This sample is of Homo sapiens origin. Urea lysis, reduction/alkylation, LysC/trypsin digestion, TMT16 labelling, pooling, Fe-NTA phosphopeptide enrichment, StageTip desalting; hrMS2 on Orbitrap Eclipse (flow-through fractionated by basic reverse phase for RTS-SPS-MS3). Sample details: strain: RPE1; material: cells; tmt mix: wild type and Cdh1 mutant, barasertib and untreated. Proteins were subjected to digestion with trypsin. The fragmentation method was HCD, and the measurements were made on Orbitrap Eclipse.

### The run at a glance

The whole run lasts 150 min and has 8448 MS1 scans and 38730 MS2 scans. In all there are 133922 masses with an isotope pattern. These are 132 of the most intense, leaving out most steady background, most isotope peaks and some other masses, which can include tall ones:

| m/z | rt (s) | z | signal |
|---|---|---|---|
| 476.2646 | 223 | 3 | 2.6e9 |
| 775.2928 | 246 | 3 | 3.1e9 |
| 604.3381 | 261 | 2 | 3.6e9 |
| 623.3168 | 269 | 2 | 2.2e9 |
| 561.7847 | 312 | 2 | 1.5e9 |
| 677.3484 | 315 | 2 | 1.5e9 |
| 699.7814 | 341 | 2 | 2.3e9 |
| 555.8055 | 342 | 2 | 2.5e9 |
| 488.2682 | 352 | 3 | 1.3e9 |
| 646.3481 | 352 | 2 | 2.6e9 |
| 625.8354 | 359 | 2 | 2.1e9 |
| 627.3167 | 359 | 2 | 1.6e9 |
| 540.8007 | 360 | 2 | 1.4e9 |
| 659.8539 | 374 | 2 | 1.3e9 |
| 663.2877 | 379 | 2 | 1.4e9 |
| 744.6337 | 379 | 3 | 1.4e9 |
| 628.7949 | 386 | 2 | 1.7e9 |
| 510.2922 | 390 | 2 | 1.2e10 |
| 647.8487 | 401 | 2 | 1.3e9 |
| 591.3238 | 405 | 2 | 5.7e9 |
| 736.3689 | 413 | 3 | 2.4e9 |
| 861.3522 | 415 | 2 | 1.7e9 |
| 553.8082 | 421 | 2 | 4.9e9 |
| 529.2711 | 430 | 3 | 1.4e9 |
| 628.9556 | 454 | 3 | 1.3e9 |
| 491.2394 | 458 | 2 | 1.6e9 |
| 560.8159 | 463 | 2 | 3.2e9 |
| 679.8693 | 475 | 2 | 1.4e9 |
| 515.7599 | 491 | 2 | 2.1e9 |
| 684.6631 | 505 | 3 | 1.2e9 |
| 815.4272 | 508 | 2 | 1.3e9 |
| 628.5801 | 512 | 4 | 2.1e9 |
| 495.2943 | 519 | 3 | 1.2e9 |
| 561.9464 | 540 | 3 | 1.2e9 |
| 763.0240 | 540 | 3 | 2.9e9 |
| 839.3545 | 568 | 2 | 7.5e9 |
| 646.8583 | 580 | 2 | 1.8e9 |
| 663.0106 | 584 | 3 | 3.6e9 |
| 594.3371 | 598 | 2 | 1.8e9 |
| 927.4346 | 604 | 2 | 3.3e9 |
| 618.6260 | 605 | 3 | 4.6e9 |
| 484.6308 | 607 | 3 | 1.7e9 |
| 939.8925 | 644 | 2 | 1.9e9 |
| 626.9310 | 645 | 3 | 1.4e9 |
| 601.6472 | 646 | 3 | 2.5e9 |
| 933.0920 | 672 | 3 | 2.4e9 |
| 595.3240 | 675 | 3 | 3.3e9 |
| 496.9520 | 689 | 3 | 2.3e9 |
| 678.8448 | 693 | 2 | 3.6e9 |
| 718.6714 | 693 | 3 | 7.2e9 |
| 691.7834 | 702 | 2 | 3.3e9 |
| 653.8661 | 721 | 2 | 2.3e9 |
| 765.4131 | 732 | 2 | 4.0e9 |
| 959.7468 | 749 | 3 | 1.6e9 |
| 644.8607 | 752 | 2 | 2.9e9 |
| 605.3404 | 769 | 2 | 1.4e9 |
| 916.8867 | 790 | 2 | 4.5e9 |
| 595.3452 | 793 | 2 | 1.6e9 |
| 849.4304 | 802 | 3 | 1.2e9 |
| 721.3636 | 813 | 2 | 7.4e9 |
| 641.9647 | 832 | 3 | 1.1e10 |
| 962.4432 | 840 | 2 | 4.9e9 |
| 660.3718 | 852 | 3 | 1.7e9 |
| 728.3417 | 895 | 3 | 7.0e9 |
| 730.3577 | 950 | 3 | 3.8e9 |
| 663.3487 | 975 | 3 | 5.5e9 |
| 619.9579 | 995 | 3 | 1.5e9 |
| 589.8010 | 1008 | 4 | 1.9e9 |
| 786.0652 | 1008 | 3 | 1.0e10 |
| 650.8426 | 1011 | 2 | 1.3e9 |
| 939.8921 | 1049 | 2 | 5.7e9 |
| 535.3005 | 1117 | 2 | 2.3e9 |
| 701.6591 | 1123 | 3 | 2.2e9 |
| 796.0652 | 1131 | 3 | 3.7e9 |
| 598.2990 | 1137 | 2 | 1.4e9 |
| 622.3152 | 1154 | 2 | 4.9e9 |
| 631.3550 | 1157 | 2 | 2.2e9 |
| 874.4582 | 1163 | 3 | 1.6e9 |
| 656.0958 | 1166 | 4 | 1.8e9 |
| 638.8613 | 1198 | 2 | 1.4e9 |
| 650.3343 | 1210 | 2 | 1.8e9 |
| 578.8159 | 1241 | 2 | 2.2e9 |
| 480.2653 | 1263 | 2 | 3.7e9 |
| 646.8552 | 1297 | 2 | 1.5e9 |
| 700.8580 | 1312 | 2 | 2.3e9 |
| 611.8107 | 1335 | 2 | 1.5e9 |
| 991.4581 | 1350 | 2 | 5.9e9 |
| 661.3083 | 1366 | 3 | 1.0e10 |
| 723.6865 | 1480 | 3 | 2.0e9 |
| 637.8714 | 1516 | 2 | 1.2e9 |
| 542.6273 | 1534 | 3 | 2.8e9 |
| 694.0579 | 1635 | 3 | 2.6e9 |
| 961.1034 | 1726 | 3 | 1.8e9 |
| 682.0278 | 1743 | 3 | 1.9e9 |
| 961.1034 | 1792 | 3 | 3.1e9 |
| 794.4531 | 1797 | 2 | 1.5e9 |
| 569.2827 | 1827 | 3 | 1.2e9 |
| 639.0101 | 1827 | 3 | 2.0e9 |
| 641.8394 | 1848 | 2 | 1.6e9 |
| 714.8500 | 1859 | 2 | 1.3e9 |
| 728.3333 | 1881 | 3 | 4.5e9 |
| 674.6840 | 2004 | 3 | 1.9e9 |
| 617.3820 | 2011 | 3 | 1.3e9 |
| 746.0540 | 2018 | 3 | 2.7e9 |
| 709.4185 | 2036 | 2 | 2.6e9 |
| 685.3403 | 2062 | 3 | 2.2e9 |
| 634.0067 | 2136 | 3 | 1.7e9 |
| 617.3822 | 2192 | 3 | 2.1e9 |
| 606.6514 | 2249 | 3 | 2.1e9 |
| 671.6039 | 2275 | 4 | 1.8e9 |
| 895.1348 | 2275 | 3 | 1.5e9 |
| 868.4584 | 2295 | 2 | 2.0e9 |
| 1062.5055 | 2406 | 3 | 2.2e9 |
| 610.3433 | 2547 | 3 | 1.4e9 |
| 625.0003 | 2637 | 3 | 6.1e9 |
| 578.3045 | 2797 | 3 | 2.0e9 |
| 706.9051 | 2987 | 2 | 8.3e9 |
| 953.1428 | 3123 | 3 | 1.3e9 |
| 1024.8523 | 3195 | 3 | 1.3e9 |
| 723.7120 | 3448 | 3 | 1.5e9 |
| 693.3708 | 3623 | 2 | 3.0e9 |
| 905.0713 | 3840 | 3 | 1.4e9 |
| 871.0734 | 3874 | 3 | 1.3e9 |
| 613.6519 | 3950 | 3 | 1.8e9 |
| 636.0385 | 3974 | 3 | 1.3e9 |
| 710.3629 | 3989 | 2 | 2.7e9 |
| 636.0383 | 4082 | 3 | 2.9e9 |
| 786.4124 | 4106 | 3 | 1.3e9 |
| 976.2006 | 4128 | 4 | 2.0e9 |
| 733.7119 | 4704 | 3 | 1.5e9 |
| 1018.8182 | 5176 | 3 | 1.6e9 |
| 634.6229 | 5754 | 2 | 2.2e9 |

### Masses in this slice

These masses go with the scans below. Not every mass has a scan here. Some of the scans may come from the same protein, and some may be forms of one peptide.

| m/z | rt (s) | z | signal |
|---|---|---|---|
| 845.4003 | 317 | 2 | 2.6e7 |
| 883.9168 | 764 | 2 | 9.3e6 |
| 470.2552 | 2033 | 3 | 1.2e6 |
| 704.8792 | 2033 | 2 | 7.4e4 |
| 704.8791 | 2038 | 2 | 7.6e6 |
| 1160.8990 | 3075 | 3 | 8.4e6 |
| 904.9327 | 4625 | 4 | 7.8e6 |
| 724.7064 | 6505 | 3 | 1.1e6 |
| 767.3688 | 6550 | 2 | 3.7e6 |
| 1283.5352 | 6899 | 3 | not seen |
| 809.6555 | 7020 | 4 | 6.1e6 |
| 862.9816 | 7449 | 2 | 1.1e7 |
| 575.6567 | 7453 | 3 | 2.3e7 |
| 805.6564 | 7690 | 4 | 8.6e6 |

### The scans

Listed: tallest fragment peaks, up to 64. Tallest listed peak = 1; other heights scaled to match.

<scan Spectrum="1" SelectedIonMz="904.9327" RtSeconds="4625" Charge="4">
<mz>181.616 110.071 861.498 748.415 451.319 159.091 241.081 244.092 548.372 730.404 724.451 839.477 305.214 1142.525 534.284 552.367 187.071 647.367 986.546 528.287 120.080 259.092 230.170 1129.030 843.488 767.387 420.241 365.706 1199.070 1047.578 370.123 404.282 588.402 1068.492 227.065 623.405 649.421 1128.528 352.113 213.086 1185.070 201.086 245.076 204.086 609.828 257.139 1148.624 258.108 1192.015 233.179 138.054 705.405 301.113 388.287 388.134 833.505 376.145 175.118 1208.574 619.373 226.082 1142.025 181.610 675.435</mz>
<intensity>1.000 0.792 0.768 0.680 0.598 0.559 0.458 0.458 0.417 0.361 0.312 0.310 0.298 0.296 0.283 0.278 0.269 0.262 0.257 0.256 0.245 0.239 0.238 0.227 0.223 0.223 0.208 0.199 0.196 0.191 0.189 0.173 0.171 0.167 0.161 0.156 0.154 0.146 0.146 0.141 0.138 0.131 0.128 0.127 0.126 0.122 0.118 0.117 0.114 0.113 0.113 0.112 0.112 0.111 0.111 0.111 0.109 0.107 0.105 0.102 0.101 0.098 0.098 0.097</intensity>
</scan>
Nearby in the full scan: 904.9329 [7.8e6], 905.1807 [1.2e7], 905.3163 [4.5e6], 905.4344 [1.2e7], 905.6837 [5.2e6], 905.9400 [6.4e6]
Candidate: [TMTpro]-PYS[Phospho]DGEGGIEDENRSVSGFLHFDTATK[TMTpro]
Match probability: 0.35
Not ruled out: [TMTpro]-PYSDGEGGIEDENRS[Phospho]VSGFLHFDTATK[TMTpro] (0.30); [TMTpro]-PYSDGEGGIEDENRSVS[Phospho]GFLHFDTATK[TMTpro] (0.25)
The site of the modification is ambiguous.
Source protein: Nuclear pore complex protein Nup205 (NUP205, Q92621)
Ion assignments for the leading candidate:
| m/z | ion |
|---|---|
| 110.071 | imm. H |
| 120.080 | imm. F |
| 226.082 | GEG-H2O internal |
| 244.092 | GEG internal |
| 301.113 | GEGG internal |
| 305.214 | tag ion |
| 420.241 | y5^2+ |
| 451.319 | y1 |
| 552.367 | y2 |
| 623.405 | y3 |
| 724.451 | y4 |
| 839.477 | y5 |
| 986.546 | y6 |
| 1068.492 | b18-H3PO4^2+ |
| 1142.025 | b19-H3PO4^2+ |

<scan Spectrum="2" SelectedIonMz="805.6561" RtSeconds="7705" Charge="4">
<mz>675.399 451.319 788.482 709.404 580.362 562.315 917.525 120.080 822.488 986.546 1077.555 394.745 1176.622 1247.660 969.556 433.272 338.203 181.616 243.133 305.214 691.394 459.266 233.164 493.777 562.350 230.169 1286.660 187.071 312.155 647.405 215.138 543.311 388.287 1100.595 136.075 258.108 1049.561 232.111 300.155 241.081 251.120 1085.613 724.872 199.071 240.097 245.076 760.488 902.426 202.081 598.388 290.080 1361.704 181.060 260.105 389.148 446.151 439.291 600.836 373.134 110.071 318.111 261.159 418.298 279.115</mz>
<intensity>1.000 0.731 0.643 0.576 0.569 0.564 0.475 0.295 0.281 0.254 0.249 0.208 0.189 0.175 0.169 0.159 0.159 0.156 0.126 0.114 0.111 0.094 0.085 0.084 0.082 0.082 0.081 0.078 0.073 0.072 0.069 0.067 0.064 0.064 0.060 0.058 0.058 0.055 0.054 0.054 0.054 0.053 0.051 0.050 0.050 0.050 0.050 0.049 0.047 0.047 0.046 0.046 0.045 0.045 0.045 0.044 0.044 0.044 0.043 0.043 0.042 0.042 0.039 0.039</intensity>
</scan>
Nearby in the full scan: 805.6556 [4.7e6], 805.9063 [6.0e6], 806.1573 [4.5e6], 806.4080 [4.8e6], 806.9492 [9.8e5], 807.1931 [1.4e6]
Candidate: [TMTpro]-QELIEC[Carbamidomethyl]VANSDEQLGEMFLEEK[TMTpro]
Match probability: 0.99
Not ruled out: nothing close
Source protein: Elongation factor G, mitochondrial (GFM1, Q96RP9)
Ion assignments:
| m/z | ion |
|---|---|
| 120.080 | imm. F |
| 187.071 | GE internal |
| 202.081 | NS internal |
| 215.138 | EL-CO internal |
| 232.111 | C[Carbamidomethyl]V-CO internal |
| 233.164 | FL-CO internal |
| 240.097 | EQ-H2O internal |
| 243.133 | EL internal |
| 245.076 | DE internal |
| 251.120 | MF-CO internal |
| 258.108 | EQ internal |
| 260.105 | C[Carbamidomethyl]V internal |
| 261.159 | FL internal |
| 279.115 | MF internal |
| 290.080 | EC[Carbamidomethyl] internal |
| 300.155 | LGE internal |
| 305.214 | tag ion |
| 318.111 | GEM internal |
| 373.134 | DEQ internal |
| 389.148 | EC[Carbamidomethyl]V internal |
| 433.272 | b1 |
| 446.151 | NSDE internal |
| 451.319 | y1 |
| 562.315 | b2 |
| 562.350 | y2-H2O |
| 580.362 | y2 |
| 647.405 | a3 |
| 675.399 | b3 |
| 691.394 | y3-H2O |
| 709.404 | y3 |
| 760.488 | a4 |
| 788.482 | b4 |
| 822.488 | y4 |
| 917.525 | b5 |
| 969.556 | y5 |
| 1049.561 | a6 |
| 1077.555 | b6 |
| 1100.595 | y6 |
| 1176.622 | b7 |
| 1247.660 | b8 |
| 1286.660 | y8 |
| 1361.704 | b9 |

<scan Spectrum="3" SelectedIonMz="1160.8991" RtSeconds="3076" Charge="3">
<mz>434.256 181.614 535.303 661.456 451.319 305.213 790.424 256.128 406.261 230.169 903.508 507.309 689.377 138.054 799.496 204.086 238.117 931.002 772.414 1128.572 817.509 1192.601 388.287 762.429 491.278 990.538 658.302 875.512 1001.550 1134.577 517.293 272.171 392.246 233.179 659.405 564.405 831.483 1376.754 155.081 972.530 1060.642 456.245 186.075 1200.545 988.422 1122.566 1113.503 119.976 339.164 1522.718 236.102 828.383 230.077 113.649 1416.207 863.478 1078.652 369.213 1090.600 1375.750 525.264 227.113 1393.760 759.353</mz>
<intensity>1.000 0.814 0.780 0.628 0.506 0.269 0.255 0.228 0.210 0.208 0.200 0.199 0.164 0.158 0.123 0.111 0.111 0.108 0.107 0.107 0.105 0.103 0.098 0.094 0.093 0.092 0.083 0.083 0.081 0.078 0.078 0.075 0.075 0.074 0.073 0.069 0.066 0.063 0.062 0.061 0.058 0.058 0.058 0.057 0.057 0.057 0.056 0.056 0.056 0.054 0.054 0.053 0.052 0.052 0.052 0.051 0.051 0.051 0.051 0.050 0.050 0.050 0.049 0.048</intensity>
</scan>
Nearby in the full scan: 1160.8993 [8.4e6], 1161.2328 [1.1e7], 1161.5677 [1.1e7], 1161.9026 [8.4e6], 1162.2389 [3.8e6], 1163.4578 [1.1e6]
Candidate: [TMTpro]-ETPGTLSSDTNDSGVELGEESRSS[Phospho]PLK[TMTpro]
Match probability: 0.60
Not ruled out: [TMTpro]-ETPGTLSSDTNDS[Phospho]GVELGEESRSSPLK[TMTpro] (0.15); [TMTpro]-ETPGTLSSDTNDSGVELGEESRS[Phospho]SPLK[TMTpro] (0.15); [TMTpro]-ETPGTLSSDTNDSGVELGEES[Phospho]RSSPLK[TMTpro] (0.05)
The site of the modification is ambiguous.
Source protein: Transforming acidic coiled-coil-containing protein 1 (TACC1, O75410)
Ion assignments for the leading candidate:
| m/z | ion |
|---|---|
| 155.081 | PG internal |
| 230.077 | ND internal |
| 238.117 | TPG-H2O internal |
| 256.128 | TPG internal |
| 305.213 | tag ion |
| 369.213 | PGTL internal |
| 406.261 | a1 |
| 434.256 | b1 |
| 451.319 | y1 |
| 456.245 | PGTLS internal |
| 507.309 | a2 |
| 517.293 | b2-H2O |
| 535.303 | b2 |
| 564.405 | y2 |
| 661.456 | y3 |
| 689.377 | b4 |
| 762.429 | a5 |
| 772.414 | b5-H2O |
| 790.424 | b5 |
| 817.509 | y5-H3PO4 |
| 875.512 | a6 |
| 903.508 | b6 |
| 931.002 | y15-H3PO4^2+ |
| 972.530 | b7-H2O |
| 990.538 | b7 |
| 1060.642 | y7-H3PO4 |
| 1192.601 | b9 |
| 1375.750 | y10-H3PO4 |
| 1376.754 | y10-H3PO4 isotope |
| 1522.718 | b12 |

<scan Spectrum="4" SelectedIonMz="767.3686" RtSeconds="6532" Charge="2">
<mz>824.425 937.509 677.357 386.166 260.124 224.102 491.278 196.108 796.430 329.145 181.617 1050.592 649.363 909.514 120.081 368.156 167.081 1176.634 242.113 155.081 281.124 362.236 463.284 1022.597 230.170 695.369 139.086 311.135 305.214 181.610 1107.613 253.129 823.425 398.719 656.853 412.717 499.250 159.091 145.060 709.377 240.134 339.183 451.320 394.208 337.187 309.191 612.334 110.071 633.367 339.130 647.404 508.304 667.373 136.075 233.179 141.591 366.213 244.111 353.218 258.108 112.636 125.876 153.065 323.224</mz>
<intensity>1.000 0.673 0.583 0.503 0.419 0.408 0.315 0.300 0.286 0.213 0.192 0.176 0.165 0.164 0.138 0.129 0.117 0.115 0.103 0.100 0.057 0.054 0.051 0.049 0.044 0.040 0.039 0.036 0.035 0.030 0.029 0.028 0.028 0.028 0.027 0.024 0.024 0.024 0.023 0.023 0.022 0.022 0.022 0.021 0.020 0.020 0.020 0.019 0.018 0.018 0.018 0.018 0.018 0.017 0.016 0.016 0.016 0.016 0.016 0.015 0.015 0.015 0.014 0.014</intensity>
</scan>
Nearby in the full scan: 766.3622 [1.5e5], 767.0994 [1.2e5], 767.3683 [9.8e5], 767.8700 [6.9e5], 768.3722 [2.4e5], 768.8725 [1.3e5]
Candidate: [TMTpro]-GEWFLLGS[Phospho]PGS
Match probability: 0.99
Not ruled out: nothing close
Source protein: MMS19 nucleotide excision repair protein homolog (MMS19, Q96T76)
Ion assignments:
| m/z | ion |
|---|---|
| 120.081 | imm. F |
| 145.060 | y2-H2O |
| 155.081 | PG internal |
| 159.091 | imm. W |
| 242.113 | y3-H2O |
| 260.124 | y3 |
| 305.214 | tag ion |
| 329.145 | y4-H3PO4 |
| 362.236 | b1 |
| 386.166 | y5-H3PO4 |
| 463.284 | a2 |
| 491.278 | b2 |
| 499.250 | y6-H3PO4 |
| 612.334 | y7-H3PO4 |
| 649.363 | a3 |
| 677.357 | b3 |
| 796.430 | a4 |
| 824.425 | b4 |
| 909.514 | a5 |
| 937.509 | b5 |
| 1022.597 | a6 |
| 1050.592 | b6 |
| 1107.613 | b7 |
| 1176.634 | b8-H3PO4 |

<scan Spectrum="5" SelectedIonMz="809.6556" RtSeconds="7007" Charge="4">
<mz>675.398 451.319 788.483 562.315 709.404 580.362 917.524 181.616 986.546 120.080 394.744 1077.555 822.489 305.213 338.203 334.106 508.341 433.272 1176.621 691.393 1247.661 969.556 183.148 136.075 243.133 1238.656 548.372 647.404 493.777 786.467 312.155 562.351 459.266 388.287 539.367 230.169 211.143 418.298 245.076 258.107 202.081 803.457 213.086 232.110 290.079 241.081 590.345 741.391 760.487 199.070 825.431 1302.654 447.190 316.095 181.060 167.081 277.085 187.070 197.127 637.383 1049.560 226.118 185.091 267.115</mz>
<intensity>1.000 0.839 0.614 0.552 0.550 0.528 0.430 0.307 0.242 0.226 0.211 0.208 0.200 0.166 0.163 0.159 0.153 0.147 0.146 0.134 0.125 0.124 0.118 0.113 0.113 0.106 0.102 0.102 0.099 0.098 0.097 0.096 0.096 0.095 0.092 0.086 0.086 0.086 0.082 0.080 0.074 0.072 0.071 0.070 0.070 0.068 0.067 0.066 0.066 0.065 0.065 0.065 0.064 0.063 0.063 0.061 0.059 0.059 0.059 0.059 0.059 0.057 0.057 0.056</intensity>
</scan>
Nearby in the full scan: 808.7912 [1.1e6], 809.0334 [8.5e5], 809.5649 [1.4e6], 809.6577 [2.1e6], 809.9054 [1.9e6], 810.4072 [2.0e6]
Compared with scan 2, the neutral mass is about 16.00 Da heavier. Shared peaks include scan 2's b6, b7, b8, y1, y2, y3, y4 and y5. Moved by the same mass: scan 2's y8 to 1302.654.
Candidate: [TMTpro]-QELIEC[Carbamidomethyl]VANSDEQLGEM[Oxidation]FLEEK[TMTpro]
Match probability: 0.99
Not ruled out: nothing close
Source protein: Elongation factor G, mitochondrial (GFM1, Q96RP9)
Ion assignments:
| m/z | ion |
|---|---|
| 120.080 | imm. F |
| 187.070 | GE internal |
| 202.081 | NS internal |
| 243.133 | EL internal |
| 245.076 | DE internal |
| 258.107 | EQ internal |
| 277.085 | EM[Oxidation] internal |
| 290.079 | EC[Carbamidomethyl] internal |
| 305.213 | tag ion |
| 316.095 | GEM[Oxidation]-H2O internal |
| 334.106 | GEM[Oxidation] internal |
| 433.272 | b1 |
| 447.190 | LGEM[Oxidation] internal |
| 451.319 | y1 |
| 562.315 | b2 |
| 562.351 | y2-H2O |
| 580.362 | y2 |
| 647.404 | a3 |
| 675.398 | b3 |
| 691.393 | y3-H2O |
| 709.404 | y3 |
| 760.487 | a4 |
| 788.483 | b4 |
| 822.489 | y4 |
| 917.524 | b5 |
| 969.556 | y5 |
| 1049.560 | a6 |
| 1077.555 | b6 |
| 1176.621 | b7 |
| 1238.656 | y8-CH4SO |
| 1247.661 | b8 |
| 1302.654 | y8 |

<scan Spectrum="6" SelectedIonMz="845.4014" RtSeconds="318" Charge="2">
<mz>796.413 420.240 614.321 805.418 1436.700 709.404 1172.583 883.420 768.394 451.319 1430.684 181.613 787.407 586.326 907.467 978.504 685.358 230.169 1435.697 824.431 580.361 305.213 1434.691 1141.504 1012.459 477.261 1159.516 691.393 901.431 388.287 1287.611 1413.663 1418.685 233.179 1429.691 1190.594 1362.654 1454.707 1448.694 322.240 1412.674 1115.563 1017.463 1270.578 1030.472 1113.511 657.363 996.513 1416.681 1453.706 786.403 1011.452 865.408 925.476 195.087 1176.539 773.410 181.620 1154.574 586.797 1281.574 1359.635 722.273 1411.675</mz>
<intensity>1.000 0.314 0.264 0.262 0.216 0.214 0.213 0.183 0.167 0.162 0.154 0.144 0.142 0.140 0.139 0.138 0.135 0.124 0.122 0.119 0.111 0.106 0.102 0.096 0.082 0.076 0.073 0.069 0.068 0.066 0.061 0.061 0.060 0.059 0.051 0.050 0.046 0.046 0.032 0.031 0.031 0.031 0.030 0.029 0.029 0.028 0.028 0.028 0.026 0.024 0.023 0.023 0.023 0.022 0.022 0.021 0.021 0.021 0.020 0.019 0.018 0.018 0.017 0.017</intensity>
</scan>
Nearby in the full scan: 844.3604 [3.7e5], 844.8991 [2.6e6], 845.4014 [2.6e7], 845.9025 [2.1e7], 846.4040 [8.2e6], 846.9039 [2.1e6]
Candidate: [TMTpro]-DGHAT[Phospho]DEEK[TMTpro]
Match probability: 0.99
Not ruled out: nothing close
Source protein: Transforming acidic coiled-coil-containing protein 1 (TACC1, O75410)
Ion assignments:
| m/z | ion |
|---|---|
| 195.087 | GH internal |
| 305.213 | tag ion |
| 420.240 | b1 |
| 451.319 | y1 |
| 477.261 | b2 |
| 580.361 | y2 |
| 586.326 | a3 |
| 586.797 | y8-H3PO4^2+ |
| 614.321 | b3 |
| 657.363 | a4 |
| 685.358 | b4 |
| 691.393 | y3-H2O |
| 709.404 | y3 |
| 768.394 | b5-H3PO4 |
| 796.413 | parent-H3PO4^2+ |
| 824.431 | y4 |
| 883.420 | b6-H3PO4 |
| 907.467 | y5-H3PO4 |
| 978.504 | y6-H3PO4 |
| 1012.459 | b7-H3PO4 |
| 1115.563 | y7-H3PO4 |
| 1141.504 | b8-H3PO4 |
| 1172.583 | y8-H3PO4 |

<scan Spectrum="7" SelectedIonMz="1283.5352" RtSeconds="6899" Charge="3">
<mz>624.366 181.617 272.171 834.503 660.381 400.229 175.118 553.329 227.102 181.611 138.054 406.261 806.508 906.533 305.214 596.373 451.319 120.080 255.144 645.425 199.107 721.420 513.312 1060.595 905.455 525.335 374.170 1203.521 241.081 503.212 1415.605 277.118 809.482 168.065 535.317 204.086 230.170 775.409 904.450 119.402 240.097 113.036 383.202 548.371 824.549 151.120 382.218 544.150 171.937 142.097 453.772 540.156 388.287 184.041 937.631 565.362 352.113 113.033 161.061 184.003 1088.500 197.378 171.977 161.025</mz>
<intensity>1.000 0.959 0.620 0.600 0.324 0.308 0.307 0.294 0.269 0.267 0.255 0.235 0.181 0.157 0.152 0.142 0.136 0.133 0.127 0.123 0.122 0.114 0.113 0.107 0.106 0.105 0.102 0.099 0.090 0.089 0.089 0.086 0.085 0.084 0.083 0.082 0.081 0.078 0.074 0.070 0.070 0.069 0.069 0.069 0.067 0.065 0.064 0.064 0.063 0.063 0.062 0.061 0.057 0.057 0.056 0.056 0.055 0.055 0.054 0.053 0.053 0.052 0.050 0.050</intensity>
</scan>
Candidate: [TMTpro]-TFAPLPEFEQEEDDGEVT[Phospho]EDS[Phospho]DEDFIQPR
Match probability: 0.99
Not ruled out: nothing close
Source protein: E3 ubiquitin-protein ligase TRIM33 (TRIM33, Q9UPN9)
Ion assignments:
| m/z | ion |
|---|---|
| 120.080 | imm. F |
| 175.118 | y1 |
| 199.107 | PE-CO internal |
| 227.102 | PE internal |
| 255.144 | y2-NH3 |
| 272.171 | y2 |
| 277.118 | EF internal |
| 305.214 | tag ion |
| 374.170 | PEF internal |
| 382.218 | y3-H2O |
| 383.202 | y3-NH3 |
| 400.229 | y3 |
| 406.261 | b1 |
| 503.212 | PEFE internal |
| 513.312 | y4 |
| 525.335 | a2 |
| 535.317 | b2-H2O |
| 553.329 | b2 |
| 596.373 | a3 |
| 624.366 | b3 |
| 660.381 | y5 |
| 721.420 | b4 |
| 775.409 | y6 |
| 806.508 | a5 |
| 834.503 | b5 |
| 904.450 | y7 |
| 1060.595 | b7 |
| 1088.500 | y9-H3PO4 |
| 1203.521 | y10-H3PO4 |

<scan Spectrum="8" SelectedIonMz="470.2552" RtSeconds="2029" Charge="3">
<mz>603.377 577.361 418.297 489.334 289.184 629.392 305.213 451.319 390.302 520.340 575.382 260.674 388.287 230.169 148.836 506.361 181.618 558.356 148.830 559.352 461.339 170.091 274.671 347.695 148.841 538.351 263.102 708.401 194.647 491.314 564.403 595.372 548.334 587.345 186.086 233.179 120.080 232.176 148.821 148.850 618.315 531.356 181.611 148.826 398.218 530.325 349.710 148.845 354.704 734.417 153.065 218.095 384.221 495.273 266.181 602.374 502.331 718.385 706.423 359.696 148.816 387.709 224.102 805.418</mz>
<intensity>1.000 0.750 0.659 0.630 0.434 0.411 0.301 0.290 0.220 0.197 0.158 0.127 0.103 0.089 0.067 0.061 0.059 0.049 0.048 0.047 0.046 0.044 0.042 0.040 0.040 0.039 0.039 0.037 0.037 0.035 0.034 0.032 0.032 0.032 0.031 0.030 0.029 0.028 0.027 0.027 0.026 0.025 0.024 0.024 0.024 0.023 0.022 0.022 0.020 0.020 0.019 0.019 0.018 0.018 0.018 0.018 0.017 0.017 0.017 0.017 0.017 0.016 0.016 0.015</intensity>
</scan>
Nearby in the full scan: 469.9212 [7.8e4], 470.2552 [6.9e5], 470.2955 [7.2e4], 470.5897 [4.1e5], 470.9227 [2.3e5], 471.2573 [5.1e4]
Candidate: [TMTpro]-LANMGS[Phospho]K[TMTpro]
Match probability: 0.99
Not ruled out: nothing close
Source protein: FERM domain-containing protein 4A (FRMD4A, Q9P2Q2)
Ion assignments:
| m/z | ion |
|---|---|
| 186.086 | AN internal |
| 260.674 | y2-H3PO4^2+ |
| 289.184 | y3-H3PO4^2+ |
| 305.213 | tag ion |
| 354.704 | y4-H3PO4^2+ |
| 390.302 | a1 |
| 418.297 | b1 |
| 451.319 | y1 |
| 461.339 | a2 |
| 489.334 | b2 |
| 520.340 | y2-H3PO4 |
| 575.382 | a3 |
| 577.361 | y3-H3PO4 |
| 603.377 | b3 |
| 618.315 | y2 |
| 706.423 | a4 |
| 708.401 | y4-H3PO4 |
| 734.417 | b4 |

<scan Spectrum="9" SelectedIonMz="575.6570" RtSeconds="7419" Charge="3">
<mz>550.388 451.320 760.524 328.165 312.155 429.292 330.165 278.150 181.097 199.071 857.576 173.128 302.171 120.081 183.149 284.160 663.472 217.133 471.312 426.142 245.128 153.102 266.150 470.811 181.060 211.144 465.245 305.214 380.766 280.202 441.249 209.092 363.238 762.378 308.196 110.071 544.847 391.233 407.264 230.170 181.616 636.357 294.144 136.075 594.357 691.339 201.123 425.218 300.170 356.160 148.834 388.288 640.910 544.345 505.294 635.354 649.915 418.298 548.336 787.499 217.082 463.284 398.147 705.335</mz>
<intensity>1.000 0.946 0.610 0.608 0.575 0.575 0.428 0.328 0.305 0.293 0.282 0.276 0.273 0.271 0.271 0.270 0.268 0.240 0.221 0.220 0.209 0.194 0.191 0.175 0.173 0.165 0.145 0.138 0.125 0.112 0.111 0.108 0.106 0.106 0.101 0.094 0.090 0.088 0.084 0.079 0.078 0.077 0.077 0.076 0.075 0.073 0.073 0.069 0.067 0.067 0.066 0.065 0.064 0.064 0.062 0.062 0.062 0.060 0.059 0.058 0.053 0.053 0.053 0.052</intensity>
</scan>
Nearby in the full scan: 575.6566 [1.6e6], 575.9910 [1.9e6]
Candidate: [Acetyl]-SSILPFT[Phospho]PPIVK[TMTpro]
Match probability: 0.99
Not ruled out: nothing close
Source protein: Mothers against decapentaplegic homolog 3 (SMAD3, P84022)
Ion assignments:
| m/z | ion |
|---|---|
| 120.081 | imm. F |
| 173.128 | SI-CO internal |
| 183.149 | LP-CO internal |
| 199.071 | b2-H2O |
| 201.123 | SI internal |
| 211.144 | LP internal |
| 217.082 | b2 |
| 217.133 | PF-CO internal |
| 245.128 | PF internal |
| 302.171 | a3 |
| 305.214 | tag ion |
| 308.196 | PPI internal |
| 312.155 | b3-H2O |
| 330.165 | b3 |
| 380.766 | y4^2+ |
| 407.264 | PPIV internal |
| 426.142 | PFT[Phospho] internal |
| 429.292 | y5^2+ |
| 451.320 | y1 |
| 470.811 | y6-H3PO4^2+ |
| 544.345 | y7-H3PO4^2+ |
| 550.388 | y2 |
| 663.472 | y3 |
| 760.524 | y4 |
| 857.576 | y5 |

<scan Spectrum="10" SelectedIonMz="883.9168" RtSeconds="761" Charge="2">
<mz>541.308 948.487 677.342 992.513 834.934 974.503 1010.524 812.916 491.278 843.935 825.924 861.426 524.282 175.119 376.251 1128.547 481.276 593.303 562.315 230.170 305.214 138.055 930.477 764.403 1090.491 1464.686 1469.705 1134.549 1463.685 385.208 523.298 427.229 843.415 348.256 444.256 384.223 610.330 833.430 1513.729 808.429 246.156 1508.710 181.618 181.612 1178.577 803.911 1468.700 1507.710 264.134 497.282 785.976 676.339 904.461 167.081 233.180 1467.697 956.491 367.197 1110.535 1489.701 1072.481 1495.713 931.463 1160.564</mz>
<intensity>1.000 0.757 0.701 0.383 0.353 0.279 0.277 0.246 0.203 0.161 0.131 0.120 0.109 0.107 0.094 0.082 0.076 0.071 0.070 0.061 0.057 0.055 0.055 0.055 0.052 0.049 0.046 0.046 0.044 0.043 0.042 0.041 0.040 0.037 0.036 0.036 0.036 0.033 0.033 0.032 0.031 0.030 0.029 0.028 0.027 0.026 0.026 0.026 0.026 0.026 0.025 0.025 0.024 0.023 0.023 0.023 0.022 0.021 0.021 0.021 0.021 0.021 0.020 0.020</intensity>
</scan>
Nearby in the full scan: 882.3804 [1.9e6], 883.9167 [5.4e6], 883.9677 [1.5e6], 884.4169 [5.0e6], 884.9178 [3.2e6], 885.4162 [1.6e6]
Candidate: [TMTpro]-ADADPSPTS[Phospho]PPTAR
Match probability: 0.95
Not ruled out: nothing close
Source protein: Uridine-cytidine kinase-like 1 (UCKL1, Q9NWZ5)
Ion assignments:
| m/z | ion |
|---|---|
| 175.119 | y1 |
| 246.156 | y2 |
| 305.214 | tag ion |
| 348.256 | a1 |
| 367.197 | PPTA internal |
| 376.251 | b1 |
| 427.229 | y4-NH3 |
| 444.256 | y4 |
| 491.278 | b2 |
| 523.298 | y5-H2O |
| 524.282 | y5-NH3 |
| 541.308 | y5 |
| 562.315 | b3 |
| 610.330 | y6-H3PO4 |
| 677.342 | b4 |
| 808.429 | y8-H3PO4 |
| 833.430 | a6 |
| 834.934 | parent-H3PO4^2+ |
| 843.415 | b6-H2O |
| 861.426 | b6 |
| 992.513 | y10-H3PO4 |
| 1072.481 | y10-H2O |
| 1090.491 | y10 |
| 1128.547 | b9-H3PO4 |
| 1178.577 | y12-H3PO4 |

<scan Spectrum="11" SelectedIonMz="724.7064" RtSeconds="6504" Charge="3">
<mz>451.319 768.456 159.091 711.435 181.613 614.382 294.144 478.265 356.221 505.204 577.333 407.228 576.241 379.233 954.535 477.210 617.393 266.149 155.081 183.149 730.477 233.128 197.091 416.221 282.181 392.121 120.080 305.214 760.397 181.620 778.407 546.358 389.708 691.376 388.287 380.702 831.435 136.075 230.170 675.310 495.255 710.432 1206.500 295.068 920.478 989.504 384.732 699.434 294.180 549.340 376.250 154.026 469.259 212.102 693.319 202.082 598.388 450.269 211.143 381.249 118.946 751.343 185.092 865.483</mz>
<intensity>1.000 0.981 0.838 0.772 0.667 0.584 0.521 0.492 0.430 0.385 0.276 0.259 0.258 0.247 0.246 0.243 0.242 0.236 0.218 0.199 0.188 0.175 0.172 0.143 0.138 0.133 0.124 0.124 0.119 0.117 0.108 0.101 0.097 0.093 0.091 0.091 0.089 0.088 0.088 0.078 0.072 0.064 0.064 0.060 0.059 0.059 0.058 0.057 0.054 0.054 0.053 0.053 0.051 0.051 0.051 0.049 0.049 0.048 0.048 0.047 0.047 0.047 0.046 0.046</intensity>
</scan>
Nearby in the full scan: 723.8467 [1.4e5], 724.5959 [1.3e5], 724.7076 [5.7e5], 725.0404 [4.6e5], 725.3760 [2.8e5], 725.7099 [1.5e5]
Candidate: [Acetyl]-AT[Phospho]PLAVNSAASLWGPYK[TMTpro]
Match probability: 0.99
Not ruled out: nothing close
Source protein: Nuclear pore complex protein Nup205 (NUP205, Q92621)
Ion assignments:
| m/z | ion |
|---|---|
| 136.075 | imm. Y |
| 155.081 | GP internal |
| 159.091 | imm. W |
| 183.149 | PL-CO internal |
| 197.091 | b2-H3PO4 |
| 202.082 | NS internal |
| 211.143 | PL internal |
| 282.181 | PLA internal |
| 294.144 | b3-H3PO4 |
| 295.068 | b2 |
| 305.214 | tag ion |
| 356.221 | y3^2+ |
| 381.249 | PLAV internal |
| 384.732 | y4^2+ |
| 392.121 | b3 |
| 407.228 | b4-H3PO4 |
| 451.319 | y1 |
| 469.259 | y5-NH3^2+ |
| 477.210 | a4 |
| 478.265 | b5-H3PO4 |
| 505.204 | b4 |
| 576.241 | b5 |
| 577.333 | b6-H3PO4 |
| 614.382 | y2 |
| 675.310 | b6 |
| 691.376 | b7-H3PO4 |
| 711.435 | y3 |
| 768.456 | y4 |
| 778.407 | b8-H3PO4 |
| 920.478 | b10-H3PO4 |
| 954.535 | y5 |

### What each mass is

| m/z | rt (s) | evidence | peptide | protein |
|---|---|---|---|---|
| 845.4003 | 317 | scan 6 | [TMTpro]-DGHAT[Phospho]DEEK[TMTpro] | TACC1 |
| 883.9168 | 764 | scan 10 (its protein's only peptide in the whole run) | [TMTpro]-ADADPSPTS[Phospho]PPTAR | UCKL1 (rests on one peptide) |
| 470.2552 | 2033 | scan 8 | [TMTpro]-LANMGS[Phospho]K[TMTpro] | FRMD4A |
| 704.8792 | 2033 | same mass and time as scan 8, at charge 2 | [TMTpro]-LANMGS[Phospho]K[TMTpro] | FRMD4A |
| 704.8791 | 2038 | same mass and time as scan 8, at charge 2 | [TMTpro]-LANMGS[Phospho]K[TMTpro] | FRMD4A |
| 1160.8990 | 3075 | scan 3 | [TMTpro]-ETPGTLSSDTNDSGVELGEESRSS[Phospho]PLK[TMTpro] (site uncertain) | TACC1 |
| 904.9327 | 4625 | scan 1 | [TMTpro]-PYS[Phospho]DGEGGIEDENRSVSGFLHFDTATK[TMTpro] (site uncertain) | NUP205 |
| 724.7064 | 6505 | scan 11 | [Acetyl]-AT[Phospho]PLAVNSAASLWGPYK[TMTpro] | NUP205 |
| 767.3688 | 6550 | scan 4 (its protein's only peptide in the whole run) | [TMTpro]-GEWFLLGS[Phospho]PGS | MMS19 (rests on one peptide) |
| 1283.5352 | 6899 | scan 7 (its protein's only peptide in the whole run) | [TMTpro]-TFAPLPEFEQEEDDGEVT[Phospho]EDS[Phospho]DEDFIQPR | TRIM33 (rests on one peptide) |
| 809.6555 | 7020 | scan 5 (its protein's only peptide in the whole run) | [TMTpro]-QELIEC[Carbamidomethyl]VANSDEQLGEM[Oxidation]FLEEK[TMTpro] | GFM1 (rests on one peptide) |
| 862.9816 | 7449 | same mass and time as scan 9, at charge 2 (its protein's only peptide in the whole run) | [Acetyl]-SSILPFT[Phospho]PPIVK[TMTpro] | SMAD3 (rests on one peptide) |
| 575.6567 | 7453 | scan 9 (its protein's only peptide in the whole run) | [Acetyl]-SSILPFT[Phospho]PPIVK[TMTpro] | SMAD3 (rests on one peptide) |
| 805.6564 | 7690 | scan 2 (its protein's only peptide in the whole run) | [TMTpro]-QELIEC[Carbamidomethyl]VANSDEQLGEMFLEEK[TMTpro] | GFM1 (rests on one peptide) |

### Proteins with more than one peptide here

- Scans 1 and 11: 2 peptides of Nuclear pore complex protein Nup205 (NUP205, Q92621). These scans cover residues 2-18 and 1151-1177 of its 2012 residues.
- Scans 3 and 6: 2 peptides of Transforming acidic coiled-coil-containing protein 1 (TACC1, O75410). These scans cover residues 293-319 and 500-508 of its 805 residues.